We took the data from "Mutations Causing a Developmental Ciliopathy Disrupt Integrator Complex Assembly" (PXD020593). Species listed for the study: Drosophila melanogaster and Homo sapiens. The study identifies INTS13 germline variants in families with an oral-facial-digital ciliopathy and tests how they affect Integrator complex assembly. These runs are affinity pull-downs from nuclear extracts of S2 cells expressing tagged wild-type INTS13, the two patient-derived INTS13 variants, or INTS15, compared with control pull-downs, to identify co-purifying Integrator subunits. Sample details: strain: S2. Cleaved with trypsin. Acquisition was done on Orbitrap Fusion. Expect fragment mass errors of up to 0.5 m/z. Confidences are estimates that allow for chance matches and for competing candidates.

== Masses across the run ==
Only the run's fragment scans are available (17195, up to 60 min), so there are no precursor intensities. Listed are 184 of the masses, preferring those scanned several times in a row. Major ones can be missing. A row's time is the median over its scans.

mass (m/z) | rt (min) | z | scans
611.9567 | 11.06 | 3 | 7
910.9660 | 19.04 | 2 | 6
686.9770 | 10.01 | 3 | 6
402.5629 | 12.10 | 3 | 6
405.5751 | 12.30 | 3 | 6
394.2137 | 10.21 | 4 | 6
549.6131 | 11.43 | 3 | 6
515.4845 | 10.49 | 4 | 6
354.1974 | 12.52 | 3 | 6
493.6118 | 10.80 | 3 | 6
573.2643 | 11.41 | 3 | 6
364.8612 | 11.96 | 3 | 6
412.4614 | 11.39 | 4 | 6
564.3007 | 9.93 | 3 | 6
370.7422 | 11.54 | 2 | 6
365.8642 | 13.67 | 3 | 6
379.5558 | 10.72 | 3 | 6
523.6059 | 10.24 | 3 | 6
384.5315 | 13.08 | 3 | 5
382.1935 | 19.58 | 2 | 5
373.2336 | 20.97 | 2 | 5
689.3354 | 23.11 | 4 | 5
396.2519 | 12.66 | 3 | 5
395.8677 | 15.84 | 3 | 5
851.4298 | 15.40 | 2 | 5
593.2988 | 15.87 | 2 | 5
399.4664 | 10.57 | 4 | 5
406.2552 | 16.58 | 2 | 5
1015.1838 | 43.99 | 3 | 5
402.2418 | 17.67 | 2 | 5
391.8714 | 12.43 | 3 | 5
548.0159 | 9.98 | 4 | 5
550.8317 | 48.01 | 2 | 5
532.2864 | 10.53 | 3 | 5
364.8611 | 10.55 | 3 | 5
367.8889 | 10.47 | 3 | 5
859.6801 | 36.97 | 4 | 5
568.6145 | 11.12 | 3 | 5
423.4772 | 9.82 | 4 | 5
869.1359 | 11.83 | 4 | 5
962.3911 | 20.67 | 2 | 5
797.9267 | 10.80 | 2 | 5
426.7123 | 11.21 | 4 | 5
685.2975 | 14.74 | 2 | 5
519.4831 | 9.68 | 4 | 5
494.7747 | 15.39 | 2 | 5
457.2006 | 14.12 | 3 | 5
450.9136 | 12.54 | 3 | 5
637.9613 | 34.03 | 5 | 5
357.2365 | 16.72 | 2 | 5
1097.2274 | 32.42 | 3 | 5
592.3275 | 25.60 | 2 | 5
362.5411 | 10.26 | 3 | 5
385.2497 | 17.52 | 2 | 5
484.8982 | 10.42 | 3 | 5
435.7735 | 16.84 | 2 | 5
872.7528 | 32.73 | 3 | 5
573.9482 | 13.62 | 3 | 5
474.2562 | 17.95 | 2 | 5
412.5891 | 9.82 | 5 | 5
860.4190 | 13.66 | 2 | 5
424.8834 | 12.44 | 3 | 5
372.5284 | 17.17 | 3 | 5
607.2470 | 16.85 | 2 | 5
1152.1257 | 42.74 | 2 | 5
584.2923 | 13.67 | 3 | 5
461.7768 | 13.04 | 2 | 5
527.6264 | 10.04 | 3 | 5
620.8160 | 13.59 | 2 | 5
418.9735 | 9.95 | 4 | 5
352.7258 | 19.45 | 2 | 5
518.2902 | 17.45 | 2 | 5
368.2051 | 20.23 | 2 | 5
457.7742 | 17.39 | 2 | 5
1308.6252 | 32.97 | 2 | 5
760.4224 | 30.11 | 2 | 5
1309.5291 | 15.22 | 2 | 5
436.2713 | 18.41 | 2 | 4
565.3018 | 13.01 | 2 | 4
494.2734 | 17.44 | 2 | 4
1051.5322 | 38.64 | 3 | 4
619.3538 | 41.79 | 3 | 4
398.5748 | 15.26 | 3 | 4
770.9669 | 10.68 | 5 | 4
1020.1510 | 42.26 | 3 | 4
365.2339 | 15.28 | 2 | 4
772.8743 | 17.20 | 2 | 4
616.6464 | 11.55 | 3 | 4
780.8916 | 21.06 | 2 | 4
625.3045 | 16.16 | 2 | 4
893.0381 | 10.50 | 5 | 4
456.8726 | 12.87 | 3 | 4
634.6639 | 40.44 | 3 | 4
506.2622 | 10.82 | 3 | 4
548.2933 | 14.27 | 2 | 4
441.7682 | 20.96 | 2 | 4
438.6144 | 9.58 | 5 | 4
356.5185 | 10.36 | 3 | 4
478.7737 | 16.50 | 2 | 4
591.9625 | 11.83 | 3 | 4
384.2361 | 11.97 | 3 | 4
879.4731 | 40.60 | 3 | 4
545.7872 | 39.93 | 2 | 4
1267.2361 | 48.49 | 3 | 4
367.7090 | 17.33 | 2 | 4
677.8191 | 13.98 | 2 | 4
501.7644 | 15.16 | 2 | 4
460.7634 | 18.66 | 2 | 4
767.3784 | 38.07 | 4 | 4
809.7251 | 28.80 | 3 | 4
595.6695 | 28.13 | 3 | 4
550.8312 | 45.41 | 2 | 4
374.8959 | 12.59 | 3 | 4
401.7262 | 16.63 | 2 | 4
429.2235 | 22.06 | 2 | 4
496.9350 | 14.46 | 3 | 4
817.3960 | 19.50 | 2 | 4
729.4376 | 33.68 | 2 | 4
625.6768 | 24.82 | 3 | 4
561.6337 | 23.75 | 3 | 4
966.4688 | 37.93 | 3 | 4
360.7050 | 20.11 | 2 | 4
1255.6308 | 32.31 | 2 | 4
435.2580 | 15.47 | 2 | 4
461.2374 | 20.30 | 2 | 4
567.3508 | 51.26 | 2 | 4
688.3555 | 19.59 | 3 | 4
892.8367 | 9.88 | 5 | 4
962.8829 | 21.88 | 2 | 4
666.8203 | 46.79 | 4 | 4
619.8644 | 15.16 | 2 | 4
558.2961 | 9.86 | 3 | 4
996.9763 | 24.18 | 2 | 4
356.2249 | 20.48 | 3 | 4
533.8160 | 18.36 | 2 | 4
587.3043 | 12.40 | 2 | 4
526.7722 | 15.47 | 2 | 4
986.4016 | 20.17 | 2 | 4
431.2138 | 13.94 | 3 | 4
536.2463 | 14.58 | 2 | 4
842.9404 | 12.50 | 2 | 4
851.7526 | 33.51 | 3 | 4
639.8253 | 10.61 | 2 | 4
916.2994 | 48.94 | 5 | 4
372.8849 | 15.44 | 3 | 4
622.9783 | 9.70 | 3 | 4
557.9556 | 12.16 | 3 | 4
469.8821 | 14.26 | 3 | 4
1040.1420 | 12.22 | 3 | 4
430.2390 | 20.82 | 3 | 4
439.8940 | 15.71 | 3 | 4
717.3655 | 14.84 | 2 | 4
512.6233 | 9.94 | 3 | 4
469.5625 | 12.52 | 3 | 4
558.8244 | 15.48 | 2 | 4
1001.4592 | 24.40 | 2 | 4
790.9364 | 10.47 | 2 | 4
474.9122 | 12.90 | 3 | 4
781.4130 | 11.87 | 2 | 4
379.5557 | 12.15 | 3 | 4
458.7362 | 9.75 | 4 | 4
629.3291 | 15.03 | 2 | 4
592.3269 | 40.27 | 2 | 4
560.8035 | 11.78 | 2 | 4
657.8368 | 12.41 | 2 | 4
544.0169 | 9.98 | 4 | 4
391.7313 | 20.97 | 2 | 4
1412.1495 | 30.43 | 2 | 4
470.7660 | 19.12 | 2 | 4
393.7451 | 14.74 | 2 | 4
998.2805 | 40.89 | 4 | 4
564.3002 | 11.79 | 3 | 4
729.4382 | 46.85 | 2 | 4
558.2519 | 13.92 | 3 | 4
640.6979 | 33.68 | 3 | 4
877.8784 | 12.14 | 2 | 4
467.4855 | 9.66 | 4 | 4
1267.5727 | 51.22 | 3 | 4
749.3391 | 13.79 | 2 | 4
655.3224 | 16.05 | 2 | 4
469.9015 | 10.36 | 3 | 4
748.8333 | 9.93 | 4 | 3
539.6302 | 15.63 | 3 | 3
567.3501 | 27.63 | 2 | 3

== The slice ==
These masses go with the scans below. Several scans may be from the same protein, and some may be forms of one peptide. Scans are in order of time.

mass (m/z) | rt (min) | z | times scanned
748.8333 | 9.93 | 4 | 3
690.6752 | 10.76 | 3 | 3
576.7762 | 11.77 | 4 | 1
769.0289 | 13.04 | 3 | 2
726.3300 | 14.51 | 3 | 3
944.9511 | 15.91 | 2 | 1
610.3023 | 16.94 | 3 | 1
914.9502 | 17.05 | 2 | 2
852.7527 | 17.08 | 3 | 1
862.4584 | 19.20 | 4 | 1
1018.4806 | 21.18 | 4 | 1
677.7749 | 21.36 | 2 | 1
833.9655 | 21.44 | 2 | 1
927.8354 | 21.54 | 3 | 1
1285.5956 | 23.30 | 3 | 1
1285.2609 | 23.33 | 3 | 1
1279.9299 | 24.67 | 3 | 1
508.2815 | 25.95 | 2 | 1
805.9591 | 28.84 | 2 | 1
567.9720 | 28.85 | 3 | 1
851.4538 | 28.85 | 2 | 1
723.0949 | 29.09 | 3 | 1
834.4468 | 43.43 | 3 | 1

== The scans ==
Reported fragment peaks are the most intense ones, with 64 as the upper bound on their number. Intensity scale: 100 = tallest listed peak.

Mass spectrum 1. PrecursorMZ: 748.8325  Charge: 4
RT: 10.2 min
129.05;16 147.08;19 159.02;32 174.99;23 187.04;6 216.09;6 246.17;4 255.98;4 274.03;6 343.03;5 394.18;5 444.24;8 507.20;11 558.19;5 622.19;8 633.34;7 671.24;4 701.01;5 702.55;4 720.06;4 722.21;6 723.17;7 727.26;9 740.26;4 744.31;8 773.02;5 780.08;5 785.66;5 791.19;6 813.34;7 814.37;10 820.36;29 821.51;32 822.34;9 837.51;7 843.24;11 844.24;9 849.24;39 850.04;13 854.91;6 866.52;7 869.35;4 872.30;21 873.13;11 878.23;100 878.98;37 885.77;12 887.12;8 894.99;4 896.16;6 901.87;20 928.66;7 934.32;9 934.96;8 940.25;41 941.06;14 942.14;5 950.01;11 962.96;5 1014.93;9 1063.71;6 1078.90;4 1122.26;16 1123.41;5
Top hit: SSN(+0.98)ASSSQSQEEKPTSQLNNHQDASSSR, 0.55 or SSNASSSQSQ(+0.98)EEKPTSQLNNHQDASSSR, 0.10 or SSNASSSQ(+0.98)SQEEKPTSQLNNHQDASSSR, 0.10
These differ only in where the modification sits.
From: SD08724p (cindr, Q7YU85), if the peptide is right
What each peak is, assuming the first:
| m/z | ion |
|---|---|
| 878.23 | y24+++ |
| 940.25 | y26+++ or b27+++ |
| 849.24 | y23+++ |
| 821.51 | y15++ |
| 820.36 | y22+++ or b9-NH3 |
| 174.99 | y1 or b2 |
| 901.87 | y25+++ |
| 147.08 | a2 |
| 1122.26 | y20++ or b21++ |
| 885.77 | y16++ |
| 507.20 | y5 |
| 950.01 | y17++ |
| 1014.93 | y18++ |
| 444.24 | y8++ |
| 773.02 | y14++ |
| 343.03 | b4-H2O |
| 558.19 | y10++ |
| 869.35 | y8-H2O |

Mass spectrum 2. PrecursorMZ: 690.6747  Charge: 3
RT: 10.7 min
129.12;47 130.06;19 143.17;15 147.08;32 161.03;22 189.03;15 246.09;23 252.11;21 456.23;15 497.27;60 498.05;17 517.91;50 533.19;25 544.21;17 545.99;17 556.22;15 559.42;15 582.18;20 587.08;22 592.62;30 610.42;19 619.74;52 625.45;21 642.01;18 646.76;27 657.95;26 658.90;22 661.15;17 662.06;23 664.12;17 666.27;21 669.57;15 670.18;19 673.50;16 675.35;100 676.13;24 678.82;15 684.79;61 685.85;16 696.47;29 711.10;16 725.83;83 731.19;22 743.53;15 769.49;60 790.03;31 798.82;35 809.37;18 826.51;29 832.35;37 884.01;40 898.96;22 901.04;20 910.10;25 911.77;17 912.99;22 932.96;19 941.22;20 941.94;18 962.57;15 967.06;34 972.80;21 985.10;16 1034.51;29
Top hit: TSDDNSTGEEPQLAKPKPR, 0.99
From: SD08724p (cindr, Q7YU85)
What each peak is:
| m/z | ion |
|---|---|
| 675.35 | y12++ |
| 725.83 | y13++ |
| 684.79 | parent-H2O+++ |
| 769.49 | y14++ |
| 497.27 | y4 |
| 517.91 | y9++ |
| 884.01 | y16++ |
| 826.51 | y15++ |
| 696.47 | y6 |
| 1034.51 | y9 |
| 646.76 | y11++ |
| 533.19 | b5 |
| 161.03 | a2 |
| 625.45 | y5 |
| 582.18 | y10++ |
| 941.94 | y17++ |
| 809.37 | y7 |
| 985.10 | y18++ |
| 189.03 | b2 |

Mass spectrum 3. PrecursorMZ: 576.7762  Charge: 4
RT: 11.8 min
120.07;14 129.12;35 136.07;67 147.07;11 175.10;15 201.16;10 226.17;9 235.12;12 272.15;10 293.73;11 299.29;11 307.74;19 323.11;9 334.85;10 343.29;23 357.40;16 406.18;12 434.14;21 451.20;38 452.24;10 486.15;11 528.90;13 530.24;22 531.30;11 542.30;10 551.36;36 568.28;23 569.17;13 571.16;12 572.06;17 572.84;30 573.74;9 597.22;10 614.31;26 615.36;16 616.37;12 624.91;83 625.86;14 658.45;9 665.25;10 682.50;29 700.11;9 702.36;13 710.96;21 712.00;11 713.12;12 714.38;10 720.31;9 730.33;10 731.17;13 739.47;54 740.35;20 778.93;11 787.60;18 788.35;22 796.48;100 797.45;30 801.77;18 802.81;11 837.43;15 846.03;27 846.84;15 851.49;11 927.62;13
Top hit: KANHYVNGGDFGNREDQINR, 0.99
From: Large ribosomal subunit protein uL30 (RpL7, P32100)
What each peak is:
| m/z | ion |
|---|---|
| 796.48 | y14++ |
| 624.91 | y10++ |
| 136.07 | imm(Y) |
| 739.47 | y13++ |
| 451.20 | b4 |
| 551.36 | y9++ |
| 682.50 | y11++ |
| 846.03 | y15++ |
| 614.31 | b5 |
| 530.24 | y4 |
| 710.96 | y12++ or b19+++ |
| 307.74 | b5++ |
| 357.40 | b6++ |
| 175.10 | y1 |
| 120.07 | imm(F) |
| 927.62 | y16++ |
| 528.90 | b10++ |
| 272.15 | y2-NH3 |
| 597.22 | b5-NH3 |
| 452.24 | b4 isotope |
| 226.17 | b4++ |

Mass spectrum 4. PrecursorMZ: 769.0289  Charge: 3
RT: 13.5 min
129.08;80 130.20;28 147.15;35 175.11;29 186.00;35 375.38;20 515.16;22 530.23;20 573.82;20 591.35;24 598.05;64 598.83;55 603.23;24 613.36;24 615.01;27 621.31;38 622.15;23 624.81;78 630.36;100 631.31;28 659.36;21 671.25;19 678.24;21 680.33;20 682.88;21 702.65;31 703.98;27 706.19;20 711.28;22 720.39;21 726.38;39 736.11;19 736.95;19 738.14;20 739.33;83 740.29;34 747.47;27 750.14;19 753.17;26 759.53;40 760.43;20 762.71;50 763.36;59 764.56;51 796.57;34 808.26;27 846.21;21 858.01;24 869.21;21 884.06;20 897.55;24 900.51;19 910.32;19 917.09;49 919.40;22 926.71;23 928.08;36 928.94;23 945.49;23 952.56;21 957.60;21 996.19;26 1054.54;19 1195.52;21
Relative to scan 3, this peptide measures about 0.99 Da heavier. Shared peaks include that scan's y1, y4, y10++, y13++, y14++ and y16++.
Top hit: KANHYVN(+0.98)GGDFGNREDQINR, 0.85 or KAN(+0.98)HYVNGGDFGNREDQINR, 0.05
These differ only in where the modification sits.
From: Large ribosomal subunit protein uL30 (RpL7, P32100)
What each peak is, assuming the first:
| m/z | ion |
|---|---|
| 739.33 | y13++ |
| 624.81 | y10++ |
| 763.36 | parent-H2O+++ |
| 726.38 | y19+++ |
| 928.08 | y16++ |
| 796.57 | y14++ |
| 702.65 | y18+++ |
| 175.11 | y1 |
| 603.23 | b11++ |
| 711.28 | y12++ or b19+++ |
| 952.56 | b17++ |
| 530.23 | y4 |

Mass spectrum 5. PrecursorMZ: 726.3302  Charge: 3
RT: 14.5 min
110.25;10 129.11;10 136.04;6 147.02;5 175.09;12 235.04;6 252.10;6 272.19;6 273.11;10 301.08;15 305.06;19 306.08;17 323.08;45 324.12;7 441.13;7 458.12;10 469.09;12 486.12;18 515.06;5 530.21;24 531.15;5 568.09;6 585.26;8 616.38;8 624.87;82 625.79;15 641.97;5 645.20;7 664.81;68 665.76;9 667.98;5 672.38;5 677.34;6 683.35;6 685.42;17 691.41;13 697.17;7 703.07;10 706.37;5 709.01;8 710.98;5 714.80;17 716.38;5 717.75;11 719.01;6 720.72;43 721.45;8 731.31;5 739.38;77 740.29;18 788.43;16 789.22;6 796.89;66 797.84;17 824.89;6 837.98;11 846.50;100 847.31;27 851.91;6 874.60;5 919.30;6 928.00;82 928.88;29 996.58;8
Compared with scan 4, this peptide measures about 128.10 Da lighter. Shared peaks include scan 4's y1, y4, y10++, y13++, y14++ and y16++.
Top hit: ANHYVN(+0.98)GGDFGNREDQINR, 0.99
From: Large ribosomal subunit protein uL30 (RpL7, P32100)
What each peak is:
| m/z | ion |
|---|---|
| 846.50 | y15++ |
| 624.87 | y10++ |
| 928.00 | y16++ |
| 739.38 | y13++ |
| 664.81 | y17+++ |
| 796.89 | y14++ |
| 323.08 | b3 |
| 530.21 | y4 |
| 305.06 | b3-H2O |
| 486.12 | b4 |
| 175.09 | y1 |
| 469.09 | b4-NH3 |
| 458.12 | a4 |
| 996.58 | y17++ |
| 585.26 | b5 |
| 645.20 | y5 |
| 136.04 | imm(Y) |
| 568.09 | b5-NH3 |
| 531.15 | y4 isotope |
| 710.98 | y12++ |

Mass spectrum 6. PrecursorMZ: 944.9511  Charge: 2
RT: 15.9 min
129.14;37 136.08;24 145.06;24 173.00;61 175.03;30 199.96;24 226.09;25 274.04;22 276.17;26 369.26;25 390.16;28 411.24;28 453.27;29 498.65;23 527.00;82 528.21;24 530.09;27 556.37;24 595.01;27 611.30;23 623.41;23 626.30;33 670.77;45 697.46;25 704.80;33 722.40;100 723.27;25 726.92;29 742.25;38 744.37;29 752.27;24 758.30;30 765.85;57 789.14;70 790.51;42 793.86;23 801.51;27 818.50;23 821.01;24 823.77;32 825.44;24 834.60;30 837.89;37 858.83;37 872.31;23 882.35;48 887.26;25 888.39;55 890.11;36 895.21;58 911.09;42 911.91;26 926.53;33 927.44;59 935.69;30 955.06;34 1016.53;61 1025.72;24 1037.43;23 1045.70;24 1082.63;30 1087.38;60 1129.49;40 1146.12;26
Top hit: TAADSPQMAQVYVHNTR, 0.99
From: Protein split ends (spen, Q8SX83)
What each peak is:
| m/z | ion |
|---|---|
| 722.40 | y12++ |
| 527.00 | y4 |
| 789.14 | y6 |
| 173.00 | b2 |
| 1016.53 | y8 |
| 1087.38 | y9 |
| 765.85 | y13++ |
| 888.39 | y7 |
| 858.83 | y15++ |
| 626.30 | y5 |
| 823.77 | y14++ |
| 175.03 | y1 |
| 935.69 | parent-H2O++ |
| 390.16 | y3 |
| 276.17 | y2 |
| 226.09 | b3-H2O |
| 136.08 | imm(Y) |
| 145.06 | a2 |

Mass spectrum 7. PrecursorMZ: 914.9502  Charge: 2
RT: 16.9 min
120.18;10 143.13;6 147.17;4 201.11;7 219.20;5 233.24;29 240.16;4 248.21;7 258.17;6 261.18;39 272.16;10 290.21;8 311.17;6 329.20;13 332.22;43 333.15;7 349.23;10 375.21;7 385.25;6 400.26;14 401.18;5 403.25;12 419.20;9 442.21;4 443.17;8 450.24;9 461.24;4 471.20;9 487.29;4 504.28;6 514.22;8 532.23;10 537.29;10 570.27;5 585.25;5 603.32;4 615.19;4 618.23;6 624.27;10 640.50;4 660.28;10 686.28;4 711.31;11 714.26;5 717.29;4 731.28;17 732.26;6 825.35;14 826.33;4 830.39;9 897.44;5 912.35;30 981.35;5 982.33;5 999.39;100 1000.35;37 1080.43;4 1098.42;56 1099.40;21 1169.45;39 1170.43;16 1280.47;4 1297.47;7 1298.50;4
Top hit: LFAAEQAVSSNSSSTTTK, 0.99
From: SD08724p (cindr, Q7YU85)
What each peak is:
| m/z | ion |
|---|---|
| 999.39 | y10 |
| 1098.42 | y11 |
| 332.22 | b3 |
| 261.18 | b2 |
| 1169.45 | y12 |
| 1000.35 | y10 isotope |
| 912.35 | y9 |
| 233.24 | a2 |
| 1099.40 | y11 isotope |
| 731.28 | b7 |
| 1170.43 | y12 isotope |
| 825.35 | y8 |
| 403.25 | b4 |
| 711.31 | y7 |
| 532.23 | b5 |
| 120.18 | imm(F) |
| 660.28 | b6 |
| 624.27 | y6 |
| 349.23 | y3 |
| 537.29 | y5 |
| 450.24 | y4 |
| 830.39 | b8 |
| 514.22 | b5-H2O |
| 375.21 | a4 |
| 248.21 | y2 |
| 1297.47 | y13 |
| 732.26 | b7 isotope |
| 385.25 | b4-H2O |
| 504.28 | a5 |
| 981.35 | y10-H2O |
| 714.26 | b7-NH3 |
| 585.25 | y12++ |
| 1280.47 | y13-NH3 |
| 826.33 | y8 isotope |
| 147.17 | y1 |
| 1298.50 | y13 isotope |
| 1080.43 | y11-H2O |

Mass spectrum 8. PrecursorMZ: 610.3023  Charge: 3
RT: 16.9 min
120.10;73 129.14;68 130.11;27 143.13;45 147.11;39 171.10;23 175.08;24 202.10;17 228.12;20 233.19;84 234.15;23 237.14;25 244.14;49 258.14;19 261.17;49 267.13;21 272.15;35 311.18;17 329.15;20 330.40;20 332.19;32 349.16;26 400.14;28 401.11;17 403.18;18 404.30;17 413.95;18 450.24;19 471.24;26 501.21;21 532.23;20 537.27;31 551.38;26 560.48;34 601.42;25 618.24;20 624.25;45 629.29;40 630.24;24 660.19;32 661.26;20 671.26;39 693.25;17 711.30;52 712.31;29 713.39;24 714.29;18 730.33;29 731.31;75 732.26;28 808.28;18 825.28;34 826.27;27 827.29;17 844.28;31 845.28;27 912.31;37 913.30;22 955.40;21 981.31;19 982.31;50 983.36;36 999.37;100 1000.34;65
The same neutral mass as scan 7, in a different charge state and at about the same time. Recurring here: scan 7's y3, y4, y5, y6, y7, y8, y9 and y10.
Top hit: LFAAEQAVSSNSSSTTTK, 0.99
From: SD08724p (cindr, Q7YU85)
What each peak is:
| m/z | ion |
|---|---|
| 999.37 | y10 |
| 233.19 | a2 |
| 731.31 | b7 |
| 120.10 | imm(F) |
| 129.14 | y1-H2O |
| 1000.34 | y10 isotope |
| 711.30 | y7 |
| 261.17 | b2 |
| 624.25 | y6 |
| 147.11 | y1 |
| 912.31 | y9 |
| 825.28 | y8 |
| 660.19 | b6 |
| 332.19 | b3 |
| 537.27 | y5 |
| 712.31 | y7 isotope |
| 732.26 | b7 isotope |
| 349.16 | y3 |
| 175.08 | y3++ |
| 913.30 | y9 isotope |
| 532.23 | b5 |
| 450.24 | y4 |
| 808.28 | y8-NH3 |
| 403.18 | b4 |
| 693.25 | y7-H2O |

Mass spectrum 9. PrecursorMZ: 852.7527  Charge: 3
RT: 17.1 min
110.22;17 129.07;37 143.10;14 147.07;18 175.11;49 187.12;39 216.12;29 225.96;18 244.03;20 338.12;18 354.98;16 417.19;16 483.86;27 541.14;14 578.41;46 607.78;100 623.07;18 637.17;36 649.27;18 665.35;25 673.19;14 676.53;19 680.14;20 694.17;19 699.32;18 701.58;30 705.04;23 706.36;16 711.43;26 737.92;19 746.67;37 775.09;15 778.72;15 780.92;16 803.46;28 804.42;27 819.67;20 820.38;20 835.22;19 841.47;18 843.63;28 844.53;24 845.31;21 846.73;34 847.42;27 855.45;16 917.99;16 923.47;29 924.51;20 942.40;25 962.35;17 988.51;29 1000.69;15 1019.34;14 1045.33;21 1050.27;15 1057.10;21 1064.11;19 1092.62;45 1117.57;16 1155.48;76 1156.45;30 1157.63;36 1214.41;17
Top hit: NEEAHIQLTVHEPEQQQQLER, 0.98
From: Protein split ends (spen, Q8SX83)
What each peak is:
| m/z | ion |
|---|---|
| 1155.48 | y9 |
| 175.11 | y1 |
| 578.41 | y9++ |
| 1092.62 | y18++ |
| 187.12 | b3++ |
| 637.17 | b11++ |
| 846.73 | parent-H2O+++ |
| 701.58 | b12++ |
| 1156.45 | y9 isotope |
| 988.51 | y16++ |
| 216.12 | a2 |
| 711.43 | y11++ |
| 942.40 | b16++ |
| 1057.10 | y17++ |
| 244.03 | b2 |
| 694.17 | b6 |
| 110.22 | imm(H) |
| 1117.57 | b10-H2O |
| 417.19 | y3 |
| 673.19 | y5 |

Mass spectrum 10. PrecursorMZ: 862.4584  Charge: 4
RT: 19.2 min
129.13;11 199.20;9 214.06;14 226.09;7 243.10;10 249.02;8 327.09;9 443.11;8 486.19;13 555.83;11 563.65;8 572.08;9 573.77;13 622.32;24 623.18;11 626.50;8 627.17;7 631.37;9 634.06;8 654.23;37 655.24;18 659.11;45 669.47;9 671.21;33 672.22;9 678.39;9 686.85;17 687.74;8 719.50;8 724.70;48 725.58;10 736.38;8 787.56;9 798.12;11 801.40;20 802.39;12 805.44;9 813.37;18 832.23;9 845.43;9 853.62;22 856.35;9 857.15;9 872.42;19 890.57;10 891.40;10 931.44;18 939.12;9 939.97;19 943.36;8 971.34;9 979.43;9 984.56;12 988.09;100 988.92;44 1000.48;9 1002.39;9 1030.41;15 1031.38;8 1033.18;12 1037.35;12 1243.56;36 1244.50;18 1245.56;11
Top hit: IIVQQHIVAQNQVPPPQTQGNAIHYPQNQGK via the M+1 peak, 0.85
From: Protein split ends (spen, Q8SX83)
What each peak is:
| m/z | ion |
|---|---|
| 988.09 | y18++ |
| 659.11 | y18+++ |
| 654.23 | y6-NH3 |
| 671.21 | y6 |
| 655.24 | y6-NH3 isotope |
| 931.44 | b8 |
| 686.85 | b12++ |
| 486.19 | y8++ |
| 1037.35 | y19++ |
| 984.56 | b9-H2O |
| 832.23 | b7 |
| 672.22 | y6 isotope |
| 1002.39 | b9 |
| 199.20 | a2 |
| 971.34 | y8 |
| 719.50 | b6 |
| 736.38 | b13++ |

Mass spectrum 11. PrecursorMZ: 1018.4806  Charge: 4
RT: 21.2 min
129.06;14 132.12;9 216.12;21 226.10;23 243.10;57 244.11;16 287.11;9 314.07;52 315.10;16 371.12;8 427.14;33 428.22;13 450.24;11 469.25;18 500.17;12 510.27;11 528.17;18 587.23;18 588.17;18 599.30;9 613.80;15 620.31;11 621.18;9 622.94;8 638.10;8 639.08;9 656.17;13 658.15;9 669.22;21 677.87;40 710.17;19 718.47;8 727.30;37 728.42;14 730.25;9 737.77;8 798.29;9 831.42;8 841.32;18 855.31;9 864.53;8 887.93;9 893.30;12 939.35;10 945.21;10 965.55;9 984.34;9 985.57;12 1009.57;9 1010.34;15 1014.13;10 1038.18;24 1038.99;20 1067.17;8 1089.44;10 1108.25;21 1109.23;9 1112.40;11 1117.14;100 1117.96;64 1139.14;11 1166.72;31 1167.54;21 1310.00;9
Top hit: NQALTQAQEQNQVASQVGTGQDIYEFHEDGGEEPKPK, 0.99
From: Protein split ends (spen, Q8SX83)
What each peak is:
| m/z | ion |
|---|---|
| 1117.14 | y20++ |
| 243.10 | b2 |
| 314.07 | b3 |
| 677.87 | b12++ |
| 727.30 | y6 or b7 |
| 427.14 | b4 |
| 1166.72 | y21++ |
| 1038.18 | y18++ |
| 226.10 | y2-H2O or b2-NH3 |
| 469.25 | y4 |
| 528.17 | b5 |
| 841.32 | y8 |
| 244.11 | y2 |
| 129.06 | y1-H2O |
| 656.17 | b6 |
| 428.22 | b4 isotope |
| 500.17 | a5 |
| 1112.40 | b10 |
| 510.27 | b5-H2O |
| 1014.13 | parent-H2O++++ |
| 939.35 | y9-NH3 or b18-H2O++ |
| 887.93 | y15++ |
| 855.31 | b8 |
| 984.34 | b9 |
| 1310.00 | y24++ |
| 1009.57 | y17++ |
| 831.42 | y14++ |

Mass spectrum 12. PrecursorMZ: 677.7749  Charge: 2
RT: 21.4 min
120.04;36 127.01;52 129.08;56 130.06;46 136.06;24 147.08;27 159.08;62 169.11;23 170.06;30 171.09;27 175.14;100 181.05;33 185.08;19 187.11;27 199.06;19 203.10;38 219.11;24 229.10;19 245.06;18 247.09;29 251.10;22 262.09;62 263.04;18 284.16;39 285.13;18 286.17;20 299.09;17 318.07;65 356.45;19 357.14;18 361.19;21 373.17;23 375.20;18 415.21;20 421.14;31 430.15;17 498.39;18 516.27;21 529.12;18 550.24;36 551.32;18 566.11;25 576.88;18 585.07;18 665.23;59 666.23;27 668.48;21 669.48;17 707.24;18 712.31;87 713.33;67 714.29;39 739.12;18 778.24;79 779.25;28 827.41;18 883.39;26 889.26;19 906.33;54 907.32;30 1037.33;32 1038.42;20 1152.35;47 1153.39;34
Top hit: AMDMQLDEMDR, 0.99
From: Protein split ends (spen, Q8SX83)
What each peak is:
| m/z | ion |
|---|---|
| 175.14 | y1 or a2 |
| 778.24 | y6 |
| 318.07 | b3 |
| 665.23 | y5 |
| 906.33 | y7 |
| 1152.35 | y9 |
| 203.10 | b2 |
| 550.24 | y4 |
| 1153.39 | y9 isotope |
| 1037.33 | y8 |
| 421.14 | y3 |
| 907.32 | y7 isotope |
| 779.25 | y6 isotope |
| 666.23 | y5 isotope |
| 1038.42 | y8 isotope |
| 889.26 | y7-NH3 |
| 185.08 | b2-H2O |

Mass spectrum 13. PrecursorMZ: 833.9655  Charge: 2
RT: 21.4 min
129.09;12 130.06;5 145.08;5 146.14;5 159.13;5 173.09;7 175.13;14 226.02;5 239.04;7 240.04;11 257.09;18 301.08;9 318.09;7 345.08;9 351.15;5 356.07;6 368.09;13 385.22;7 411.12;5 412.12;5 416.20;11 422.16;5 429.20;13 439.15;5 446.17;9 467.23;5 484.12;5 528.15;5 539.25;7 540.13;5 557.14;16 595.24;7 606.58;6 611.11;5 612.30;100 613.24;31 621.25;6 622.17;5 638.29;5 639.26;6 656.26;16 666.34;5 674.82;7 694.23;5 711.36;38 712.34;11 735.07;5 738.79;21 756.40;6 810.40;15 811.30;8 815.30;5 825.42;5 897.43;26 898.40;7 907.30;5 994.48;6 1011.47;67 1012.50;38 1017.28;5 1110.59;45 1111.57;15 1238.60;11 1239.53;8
Top hit: TAQQQVNSVVPVAGIR, 0.99
From: Protein split ends (spen, Q8SX83)
What each peak is:
| m/z | ion |
|---|---|
| 612.30 | y6 |
| 1011.47 | y10 |
| 1110.59 | y11 |
| 1012.50 | y10 isotope |
| 711.36 | y7 |
| 613.24 | y6 isotope |
| 897.43 | y9 |
| 738.79 | y14-H2O++ |
| 656.26 | b6 |
| 557.14 | b5 |
| 810.40 | y8 |
| 1111.57 | y11 isotope |
| 175.13 | y1 |
| 429.20 | b4 |
| 416.20 | y4 |
| 712.34 | y7 isotope |
| 1238.60 | y12 |
| 301.08 | b3 |
| 345.08 | y3 |
| 811.30 | y8 isotope |
| 1239.53 | y12 isotope |
| 898.40 | y9 isotope |
| 173.09 | b2 |
| 595.24 | y6-NH3 |
| 539.25 | b5-H2O |
| 639.26 | b6-NH3 |
| 994.48 | y10-NH3 |
| 412.12 | b4-NH3 |
| 638.29 | b6-H2O |
| 145.08 | a2 |
| 411.12 | b4-H2O |

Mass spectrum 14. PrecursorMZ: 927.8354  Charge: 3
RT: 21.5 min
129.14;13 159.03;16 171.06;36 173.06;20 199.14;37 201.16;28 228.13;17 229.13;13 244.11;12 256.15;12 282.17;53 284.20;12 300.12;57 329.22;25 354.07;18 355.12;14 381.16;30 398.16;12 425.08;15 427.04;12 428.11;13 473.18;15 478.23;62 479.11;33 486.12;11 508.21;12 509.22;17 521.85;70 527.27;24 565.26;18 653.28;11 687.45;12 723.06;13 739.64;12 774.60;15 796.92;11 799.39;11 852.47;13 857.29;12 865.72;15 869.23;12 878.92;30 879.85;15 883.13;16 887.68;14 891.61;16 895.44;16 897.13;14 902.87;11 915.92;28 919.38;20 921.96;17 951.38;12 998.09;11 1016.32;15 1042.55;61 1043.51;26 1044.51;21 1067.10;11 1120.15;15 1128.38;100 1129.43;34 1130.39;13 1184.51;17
Top hit: VVTVQPQQATQSQVASSPPLGSLPPHK, 0.90
From: Protein split ends (spen, Q8SX83)
What each peak is:
| m/z | ion |
|---|---|
| 1128.38 | y22++ |
| 521.85 | y10++ |
| 478.23 | y4 |
| 1042.55 | y10 |
| 300.12 | b3 |
| 282.17 | b3-H2O |
| 199.14 | b2 |
| 171.06 | a2 |
| 381.16 | y3 |
| 915.92 | y18++ |
| 1043.51 | y10 isotope |
| 527.27 | b5 |
| 565.26 | y11++ |
| 509.22 | b5-H2O |
| 921.96 | parent-H2O+++ |
| 473.18 | y9++ |
| 774.60 | b15-H2O++ |
| 865.72 | y17++ |
| 852.47 | a8 |
| 284.20 | y2 |
| 951.38 | b9 or y19++ |

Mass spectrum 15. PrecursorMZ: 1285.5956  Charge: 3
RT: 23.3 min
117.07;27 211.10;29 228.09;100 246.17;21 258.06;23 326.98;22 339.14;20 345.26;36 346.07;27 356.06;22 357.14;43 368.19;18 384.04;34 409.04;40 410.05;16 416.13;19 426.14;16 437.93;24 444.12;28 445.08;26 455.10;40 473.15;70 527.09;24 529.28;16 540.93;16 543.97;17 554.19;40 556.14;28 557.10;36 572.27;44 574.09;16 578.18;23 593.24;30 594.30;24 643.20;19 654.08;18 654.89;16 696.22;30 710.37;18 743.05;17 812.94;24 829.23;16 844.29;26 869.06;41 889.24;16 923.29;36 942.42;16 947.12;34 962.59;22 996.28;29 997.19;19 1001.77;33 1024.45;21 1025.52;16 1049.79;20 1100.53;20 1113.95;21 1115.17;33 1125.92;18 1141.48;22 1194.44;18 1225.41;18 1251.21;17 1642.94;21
Top hit: VQSSAVTSSMFVENSTTSSSVITSSSHTTTNDAIM(+15.99)SR via the M+1 peak, 0.90
From: SD08724p (cindr, Q7YU85)
What each peak is:
| m/z | ion |
|---|---|
| 228.09 | b2 |
| 473.15 | b5 |
| 572.27 | b6 |
| 455.10 | b5-H2O |
| 409.04 | y3 |
| 554.19 | b6-H2O |
| 923.29 | y8 |
| 384.04 | b4-H2O |
| 1115.17 | b22++ |
| 593.24 | y5 |
| 211.10 | b2-NH3 |
| 812.94 | y15++ |
| 1141.48 | y22-H2O++ |
| 962.59 | y18++ |
| 1024.45 | y9 |
| 1049.79 | y20++ or b21-H2O++ |
| 1194.44 | y23++ |
| 1251.21 | y24++ |
| 1025.52 | y9 isotope |

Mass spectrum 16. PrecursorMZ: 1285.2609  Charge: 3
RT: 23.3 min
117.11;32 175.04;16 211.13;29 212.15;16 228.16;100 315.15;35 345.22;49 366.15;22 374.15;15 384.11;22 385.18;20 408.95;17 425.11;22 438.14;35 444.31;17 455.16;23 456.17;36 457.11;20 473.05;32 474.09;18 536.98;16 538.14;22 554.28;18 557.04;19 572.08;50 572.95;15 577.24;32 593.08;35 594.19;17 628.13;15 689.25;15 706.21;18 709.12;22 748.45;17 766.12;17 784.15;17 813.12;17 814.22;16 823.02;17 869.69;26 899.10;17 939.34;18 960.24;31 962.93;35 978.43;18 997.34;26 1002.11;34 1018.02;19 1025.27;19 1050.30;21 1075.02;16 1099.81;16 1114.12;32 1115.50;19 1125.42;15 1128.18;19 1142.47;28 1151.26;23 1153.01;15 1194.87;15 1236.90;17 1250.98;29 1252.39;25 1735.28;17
Top hit: VQSSAVTSSMFVENSTTSSSVITSSSHTTTNDAIM(+15.99)SR, 0.90
From: SD08724p (cindr, Q7YU85)
What each peak is:
| m/z | ion |
|---|---|
| 228.16 | b2 |
| 572.08 | b6 |
| 962.93 | y18++ |
| 593.08 | y5 |
| 315.15 | b3 |
| 473.05 | b5 |
| 960.24 | b10-H2O |
| 1250.98 | y24++ |
| 1252.39 | y36+++ |
| 455.16 | b5-H2O |
| 384.11 | b4-H2O |
| 1115.50 | b22++ |
| 978.43 | b10 |
| 594.19 | y5 isotope |
| 408.95 | y3 |
| 175.04 | y1 |
| 1099.81 | y21++ |
| 572.95 | b6 isotope |
| 1125.42 | y10 or b11 |

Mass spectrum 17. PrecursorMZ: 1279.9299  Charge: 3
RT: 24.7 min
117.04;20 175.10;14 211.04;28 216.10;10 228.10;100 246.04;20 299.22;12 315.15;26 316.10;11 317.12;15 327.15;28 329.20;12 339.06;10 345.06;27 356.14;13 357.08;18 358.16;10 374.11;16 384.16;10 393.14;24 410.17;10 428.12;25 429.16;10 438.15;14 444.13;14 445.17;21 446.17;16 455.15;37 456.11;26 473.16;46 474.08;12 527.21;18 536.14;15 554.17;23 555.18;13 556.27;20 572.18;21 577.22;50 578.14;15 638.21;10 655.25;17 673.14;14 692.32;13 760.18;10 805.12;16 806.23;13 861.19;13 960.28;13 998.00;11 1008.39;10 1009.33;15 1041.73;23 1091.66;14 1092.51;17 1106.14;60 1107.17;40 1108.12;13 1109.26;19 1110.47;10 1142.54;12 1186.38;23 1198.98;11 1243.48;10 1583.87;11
Relative to scan 16, the neutral mass is about 15.99 Da lighter. The peaks in common include scan 16's b2, b3, b5, b6 and y1. Moved by the same mass: that scan's y3 to 393.14, y5 to 577.22.
Top hit: VQSSAVTSSMFVENSTTSSSVITSSSHTTTNDAIMSR, 0.99
From: SD08724p (cindr, Q7YU85)
What each peak is:
| m/z | ion |
|---|---|
| 228.10 | b2 |
| 577.22 | y5 |
| 473.16 | b5 |
| 455.15 | b5-H2O |
| 211.04 | b2-NH3 |
| 315.15 | b3 |
| 393.14 | y3 |
| 1186.38 | y23++ |
| 1041.73 | y20++ |
| 572.18 | b6 |
| 655.25 | b7-H2O |
| 1092.51 | y21++ or y10-NH3 |
| 374.11 | a4 |
| 578.14 | y5 isotope |
| 1009.33 | b20++ |
| 175.10 | y1 |
| 673.14 | b7 |
| 692.32 | y6 |
| 474.08 | b5 isotope |
| 1142.54 | y22++ |
| 998.00 | y19++ or y28+++ |
| 1008.39 | y9 |
| 384.16 | b4-H2O |
| 1243.48 | y24++ |
| 760.18 | b8 |

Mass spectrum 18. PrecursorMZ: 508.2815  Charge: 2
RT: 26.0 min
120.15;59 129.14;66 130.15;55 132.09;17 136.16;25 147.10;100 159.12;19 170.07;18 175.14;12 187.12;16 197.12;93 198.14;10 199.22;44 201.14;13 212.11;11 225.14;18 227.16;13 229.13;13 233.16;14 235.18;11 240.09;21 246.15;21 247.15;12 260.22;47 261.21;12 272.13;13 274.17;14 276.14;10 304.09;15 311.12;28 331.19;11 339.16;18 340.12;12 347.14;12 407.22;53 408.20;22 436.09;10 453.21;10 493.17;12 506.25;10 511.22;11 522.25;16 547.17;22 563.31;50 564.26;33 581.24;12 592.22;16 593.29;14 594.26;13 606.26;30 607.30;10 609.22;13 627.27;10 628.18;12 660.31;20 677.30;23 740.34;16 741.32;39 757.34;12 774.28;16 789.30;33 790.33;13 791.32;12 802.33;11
Top hit: (-17.03)-QINNGVFIK, 0.99
From: Large ribosomal subunit protein uL30 (RpL7, P32100)
What each peak is:
| m/z | ion |
|---|---|
| 147.10 | y1 |
| 197.12 | a2 |
| 129.14 | y1-H2O |
| 120.15 | imm(F) |
| 407.22 | y3 |
| 563.31 | y5 |
| 260.22 | y2 |
| 311.12 | a3 |
| 677.30 | y6 |
| 660.31 | y6-NH3 |
| 225.14 | b2 |
| 339.16 | b3 |
| 592.22 | b6-NH3 |
| 609.22 | b6 |
| 493.17 | b5-NH3 |
| 453.21 | b4 |
| 506.25 | y4 |

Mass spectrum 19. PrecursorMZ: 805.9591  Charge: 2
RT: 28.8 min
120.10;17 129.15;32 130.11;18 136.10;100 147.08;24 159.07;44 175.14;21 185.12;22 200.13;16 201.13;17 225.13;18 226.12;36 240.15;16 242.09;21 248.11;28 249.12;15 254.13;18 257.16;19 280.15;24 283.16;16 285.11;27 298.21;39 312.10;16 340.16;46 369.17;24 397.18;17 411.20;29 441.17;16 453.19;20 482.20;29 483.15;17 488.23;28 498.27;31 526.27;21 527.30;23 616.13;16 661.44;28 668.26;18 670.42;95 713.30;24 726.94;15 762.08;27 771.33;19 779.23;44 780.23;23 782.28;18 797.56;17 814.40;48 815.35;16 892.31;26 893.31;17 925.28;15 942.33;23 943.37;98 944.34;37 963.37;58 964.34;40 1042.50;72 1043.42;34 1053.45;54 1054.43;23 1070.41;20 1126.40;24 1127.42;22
Top hit: ASLPSLVETNTPLLR, 0.99
From: Protein split ends (spen, Q8SX83)
What each peak is:
| m/z | ion |
|---|---|
| 943.37 | y8 |
| 670.42 | y12++ |
| 1042.50 | y9 |
| 814.40 | y7 |
| 159.07 | b2 |
| 944.34 | y8 isotope |
| 1043.42 | y9 isotope |
| 498.27 | y4 |
| 369.17 | b4 |
| 713.30 | y6 |
| 175.14 | y1 |
| 668.26 | b7 |
| 254.13 | b3-H2O |
| 815.35 | y7 isotope |
| 726.94 | y13++ |

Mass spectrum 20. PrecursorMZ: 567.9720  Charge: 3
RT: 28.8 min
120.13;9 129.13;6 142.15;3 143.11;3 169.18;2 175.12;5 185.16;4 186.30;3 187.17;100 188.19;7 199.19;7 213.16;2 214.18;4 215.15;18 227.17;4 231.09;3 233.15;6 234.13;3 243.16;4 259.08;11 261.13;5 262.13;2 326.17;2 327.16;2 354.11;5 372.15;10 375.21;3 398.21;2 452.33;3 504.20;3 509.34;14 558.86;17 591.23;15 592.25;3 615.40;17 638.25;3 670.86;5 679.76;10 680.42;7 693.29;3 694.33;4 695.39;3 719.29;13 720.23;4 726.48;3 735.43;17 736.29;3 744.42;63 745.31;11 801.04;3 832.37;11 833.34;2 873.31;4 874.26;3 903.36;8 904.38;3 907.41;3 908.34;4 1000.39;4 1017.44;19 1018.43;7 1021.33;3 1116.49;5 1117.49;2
Top hit: TIEELVNALKSEAER, 0.99
From: SD08724p (cindr, Q7YU85)
What each peak is:
| m/z | ion |
|---|---|
| 187.17 | a2 |
| 744.42 | y13++ |
| 1017.44 | y9 |
| 215.15 | b2 |
| 735.43 | y13-H2O++ |
| 615.40 | y11++ |
| 558.86 | y10++ |
| 591.23 | y5 |
| 509.34 | y9++ |
| 719.29 | y6 |
| 832.37 | y7 |
| 679.76 | y12++ |
| 903.36 | y8 |
| 1018.43 | y9 isotope |
| 1116.49 | y10 |
| 175.12 | y1 |
| 1000.39 | y9-NH3 |
| 720.23 | y6 isotope |
| 904.38 | y8 isotope |
| 375.21 | y3 |
| 452.33 | y8++ |
| 504.20 | y4 |
| 801.04 | y14++ |
| 592.25 | y5 isotope |
| 833.34 | y7 isotope |
| 1117.49 | y10 isotope |
| 326.17 | b3-H2O |

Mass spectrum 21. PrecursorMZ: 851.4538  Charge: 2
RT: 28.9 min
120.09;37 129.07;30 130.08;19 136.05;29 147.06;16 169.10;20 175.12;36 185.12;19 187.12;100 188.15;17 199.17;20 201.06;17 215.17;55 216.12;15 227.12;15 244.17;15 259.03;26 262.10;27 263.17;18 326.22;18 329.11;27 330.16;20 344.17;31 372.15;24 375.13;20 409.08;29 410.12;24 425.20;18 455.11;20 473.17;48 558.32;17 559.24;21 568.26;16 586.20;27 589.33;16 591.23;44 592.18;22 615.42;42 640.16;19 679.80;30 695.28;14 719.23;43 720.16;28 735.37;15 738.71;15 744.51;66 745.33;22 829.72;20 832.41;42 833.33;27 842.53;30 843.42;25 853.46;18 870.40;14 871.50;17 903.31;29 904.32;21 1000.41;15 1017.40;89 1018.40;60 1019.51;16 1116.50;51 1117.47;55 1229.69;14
The same neutral mass as scan 20, in a different charge state and at about the same time. Shared peaks include that scan's y6, y7, y8, y9, y10, y11++, y12++ and y13++.
Top hit: TIEELVNALKSEAER, 0.99
From: SD08724p (cindr, Q7YU85)
What each peak is:
| m/z | ion |
|---|---|
| 187.12 | a2 |
| 1017.40 | y9 |
| 744.51 | y13++ |
| 1018.40 | y9 isotope |
| 215.17 | b2 |
| 1116.50 | y10 |
| 473.17 | b4 |
| 591.23 | y5 |
| 719.23 | y6 |
| 832.41 | y7 |
| 615.42 | y11++ |
| 175.12 | y1 |
| 344.17 | b3 |
| 679.80 | y12++ |
| 842.53 | parent-H2O++ |
| 903.31 | y8 |
| 586.20 | b5 |
| 833.33 | y7 isotope |
| 592.18 | y5 isotope |
| 904.32 | y8 isotope |
| 455.11 | b4-H2O |
| 375.13 | y3 |
| 326.22 | b3-H2O |
| 853.46 | b8-NH3 |
| 558.32 | a5 |
| 568.26 | b5-H2O |
| 1000.41 | y9-NH3 |
| 1229.69 | y11 |
| 870.40 | b8 |

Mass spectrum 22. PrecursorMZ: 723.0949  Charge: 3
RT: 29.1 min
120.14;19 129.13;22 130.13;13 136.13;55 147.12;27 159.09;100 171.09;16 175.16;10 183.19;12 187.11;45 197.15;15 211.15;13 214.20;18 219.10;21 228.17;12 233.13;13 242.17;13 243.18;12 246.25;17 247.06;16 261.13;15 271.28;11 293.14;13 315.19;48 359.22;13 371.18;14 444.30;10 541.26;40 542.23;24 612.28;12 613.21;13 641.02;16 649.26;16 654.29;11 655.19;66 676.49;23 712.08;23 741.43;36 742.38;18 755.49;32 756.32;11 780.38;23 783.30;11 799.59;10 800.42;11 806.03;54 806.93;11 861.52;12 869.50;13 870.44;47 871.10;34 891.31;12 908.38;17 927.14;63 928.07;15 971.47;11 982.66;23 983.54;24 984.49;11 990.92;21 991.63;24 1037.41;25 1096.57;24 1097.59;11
Top hit: SVQLETSAAALLNKPVSVLVK, 0.99
From: Protein split ends (spen, Q8SX83)
What each peak is:
| m/z | ion |
|---|---|
| 159.09 | a2 |
| 927.14 | y18++ |
| 806.03 | y16++ |
| 315.19 | b3 |
| 870.44 | y17++ or b9-NH3 |
| 187.11 | b2 |
| 741.43 | y7 |
| 755.49 | y15++ |
| 147.12 | y1 |
| 983.54 | y9 |
| 1096.57 | y10 |
| 712.08 | y14++ |
| 676.49 | y13++ |
| 990.92 | y19++ |
| 742.38 | y7 isotope |
| 246.25 | y2 |
| 641.02 | y12++ or b13-H2O++ |
| 371.18 | y7++ |
| 869.50 | y8 |
| 359.22 | y3 |
| 228.17 | y2-H2O |
| 984.49 | y9 isotope |
| 1097.59 | y10 isotope |

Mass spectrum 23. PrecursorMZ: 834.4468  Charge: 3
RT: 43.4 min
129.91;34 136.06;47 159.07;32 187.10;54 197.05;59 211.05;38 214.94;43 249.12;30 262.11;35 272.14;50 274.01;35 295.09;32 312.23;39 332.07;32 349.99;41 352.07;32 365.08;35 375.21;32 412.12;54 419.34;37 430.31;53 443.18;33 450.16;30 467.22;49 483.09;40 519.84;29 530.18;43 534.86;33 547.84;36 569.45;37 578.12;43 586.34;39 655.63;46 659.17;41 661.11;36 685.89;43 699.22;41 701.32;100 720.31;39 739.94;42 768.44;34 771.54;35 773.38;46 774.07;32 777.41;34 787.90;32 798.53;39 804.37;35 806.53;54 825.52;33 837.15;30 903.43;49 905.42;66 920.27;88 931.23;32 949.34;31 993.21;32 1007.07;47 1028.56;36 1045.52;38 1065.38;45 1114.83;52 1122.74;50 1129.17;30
Top hit: unidentified

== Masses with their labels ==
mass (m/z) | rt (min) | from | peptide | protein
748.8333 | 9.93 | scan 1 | SSN(+0.98)ASSSQSQEEKPTSQLNNHQDASSSR (uncertain) | cindr, if the peptide is right
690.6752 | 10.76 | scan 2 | TSDDNSTGEEPQLAKPKPR | cindr
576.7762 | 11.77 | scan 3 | KANHYVNGGDFGNREDQINR | RpL7
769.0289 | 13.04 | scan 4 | KANHYVN(+0.98)GGDFGNREDQINR (site uncertain) | RpL7
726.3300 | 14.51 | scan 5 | ANHYVN(+0.98)GGDFGNREDQINR | RpL7
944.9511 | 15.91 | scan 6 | TAADSPQMAQVYVHNTR | spen
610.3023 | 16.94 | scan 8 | LFAAEQAVSSNSSSTTTK | cindr
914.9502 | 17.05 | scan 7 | LFAAEQAVSSNSSSTTTK | cindr
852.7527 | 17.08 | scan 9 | NEEAHIQLTVHEPEQQQQLER | spen
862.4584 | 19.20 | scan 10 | IIVQQHIVAQNQVPPPQTQGNAIHYPQNQGK via the M+1 peak | spen
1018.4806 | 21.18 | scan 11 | NQALTQAQEQNQVASQVGTGQDIYEFHEDGGEEPKPK | spen
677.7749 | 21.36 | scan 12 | AMDMQLDEMDR | spen
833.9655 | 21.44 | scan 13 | TAQQQVNSVVPVAGIR | spen
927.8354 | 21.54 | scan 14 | VVTVQPQQATQSQVASSPPLGSLPPHK | spen
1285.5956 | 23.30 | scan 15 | VQSSAVTSSMFVENSTTSSSVITSSSHTTTNDAIM(+15.99)SR via the M+1 peak | cindr
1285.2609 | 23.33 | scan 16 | VQSSAVTSSMFVENSTTSSSVITSSSHTTTNDAIM(+15.99)SR | cindr
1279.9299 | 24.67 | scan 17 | VQSSAVTSSMFVENSTTSSSVITSSSHTTTNDAIMSR | cindr
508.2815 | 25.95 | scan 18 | (-17.03)-QINNGVFIK | RpL7
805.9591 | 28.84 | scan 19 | ASLPSLVETNTPLLR | spen
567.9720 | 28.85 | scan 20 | TIEELVNALKSEAER | cindr
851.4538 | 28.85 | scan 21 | TIEELVNALKSEAER | cindr
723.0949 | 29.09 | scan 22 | SVQLETSAAALLNKPVSVLVK | spen
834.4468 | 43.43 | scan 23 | unassigned | -

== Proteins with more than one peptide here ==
- Scans 2, 7, 8, 15, 16, 17, 20 and 21: 4 peptides of SD08724p (cindr, Q7YU85). These scans cover residues 649-667, 708-762 and 848-862 of its 880 residues. Scan 1 may belong here too.
- Scans 3, 4, 5 and 18: 3 peptides of Large ribosomal subunit protein uL30 (RpL7, P32100). These scans cover residues 119-127 and 227-246 of its 252 residues.
- Scans 6, 9, 10, 11, 12, 13, 14, 19 and 22: 9 peptides of Protein split ends (spen, Q8SX83). These scans cover residues 2890-2910, 3779-3805, 4086-4116, 4402-4438, 4795-4815, 5118-5133, 5256-5272, 5341-5351 and 5431-5445 of its 5560 residues.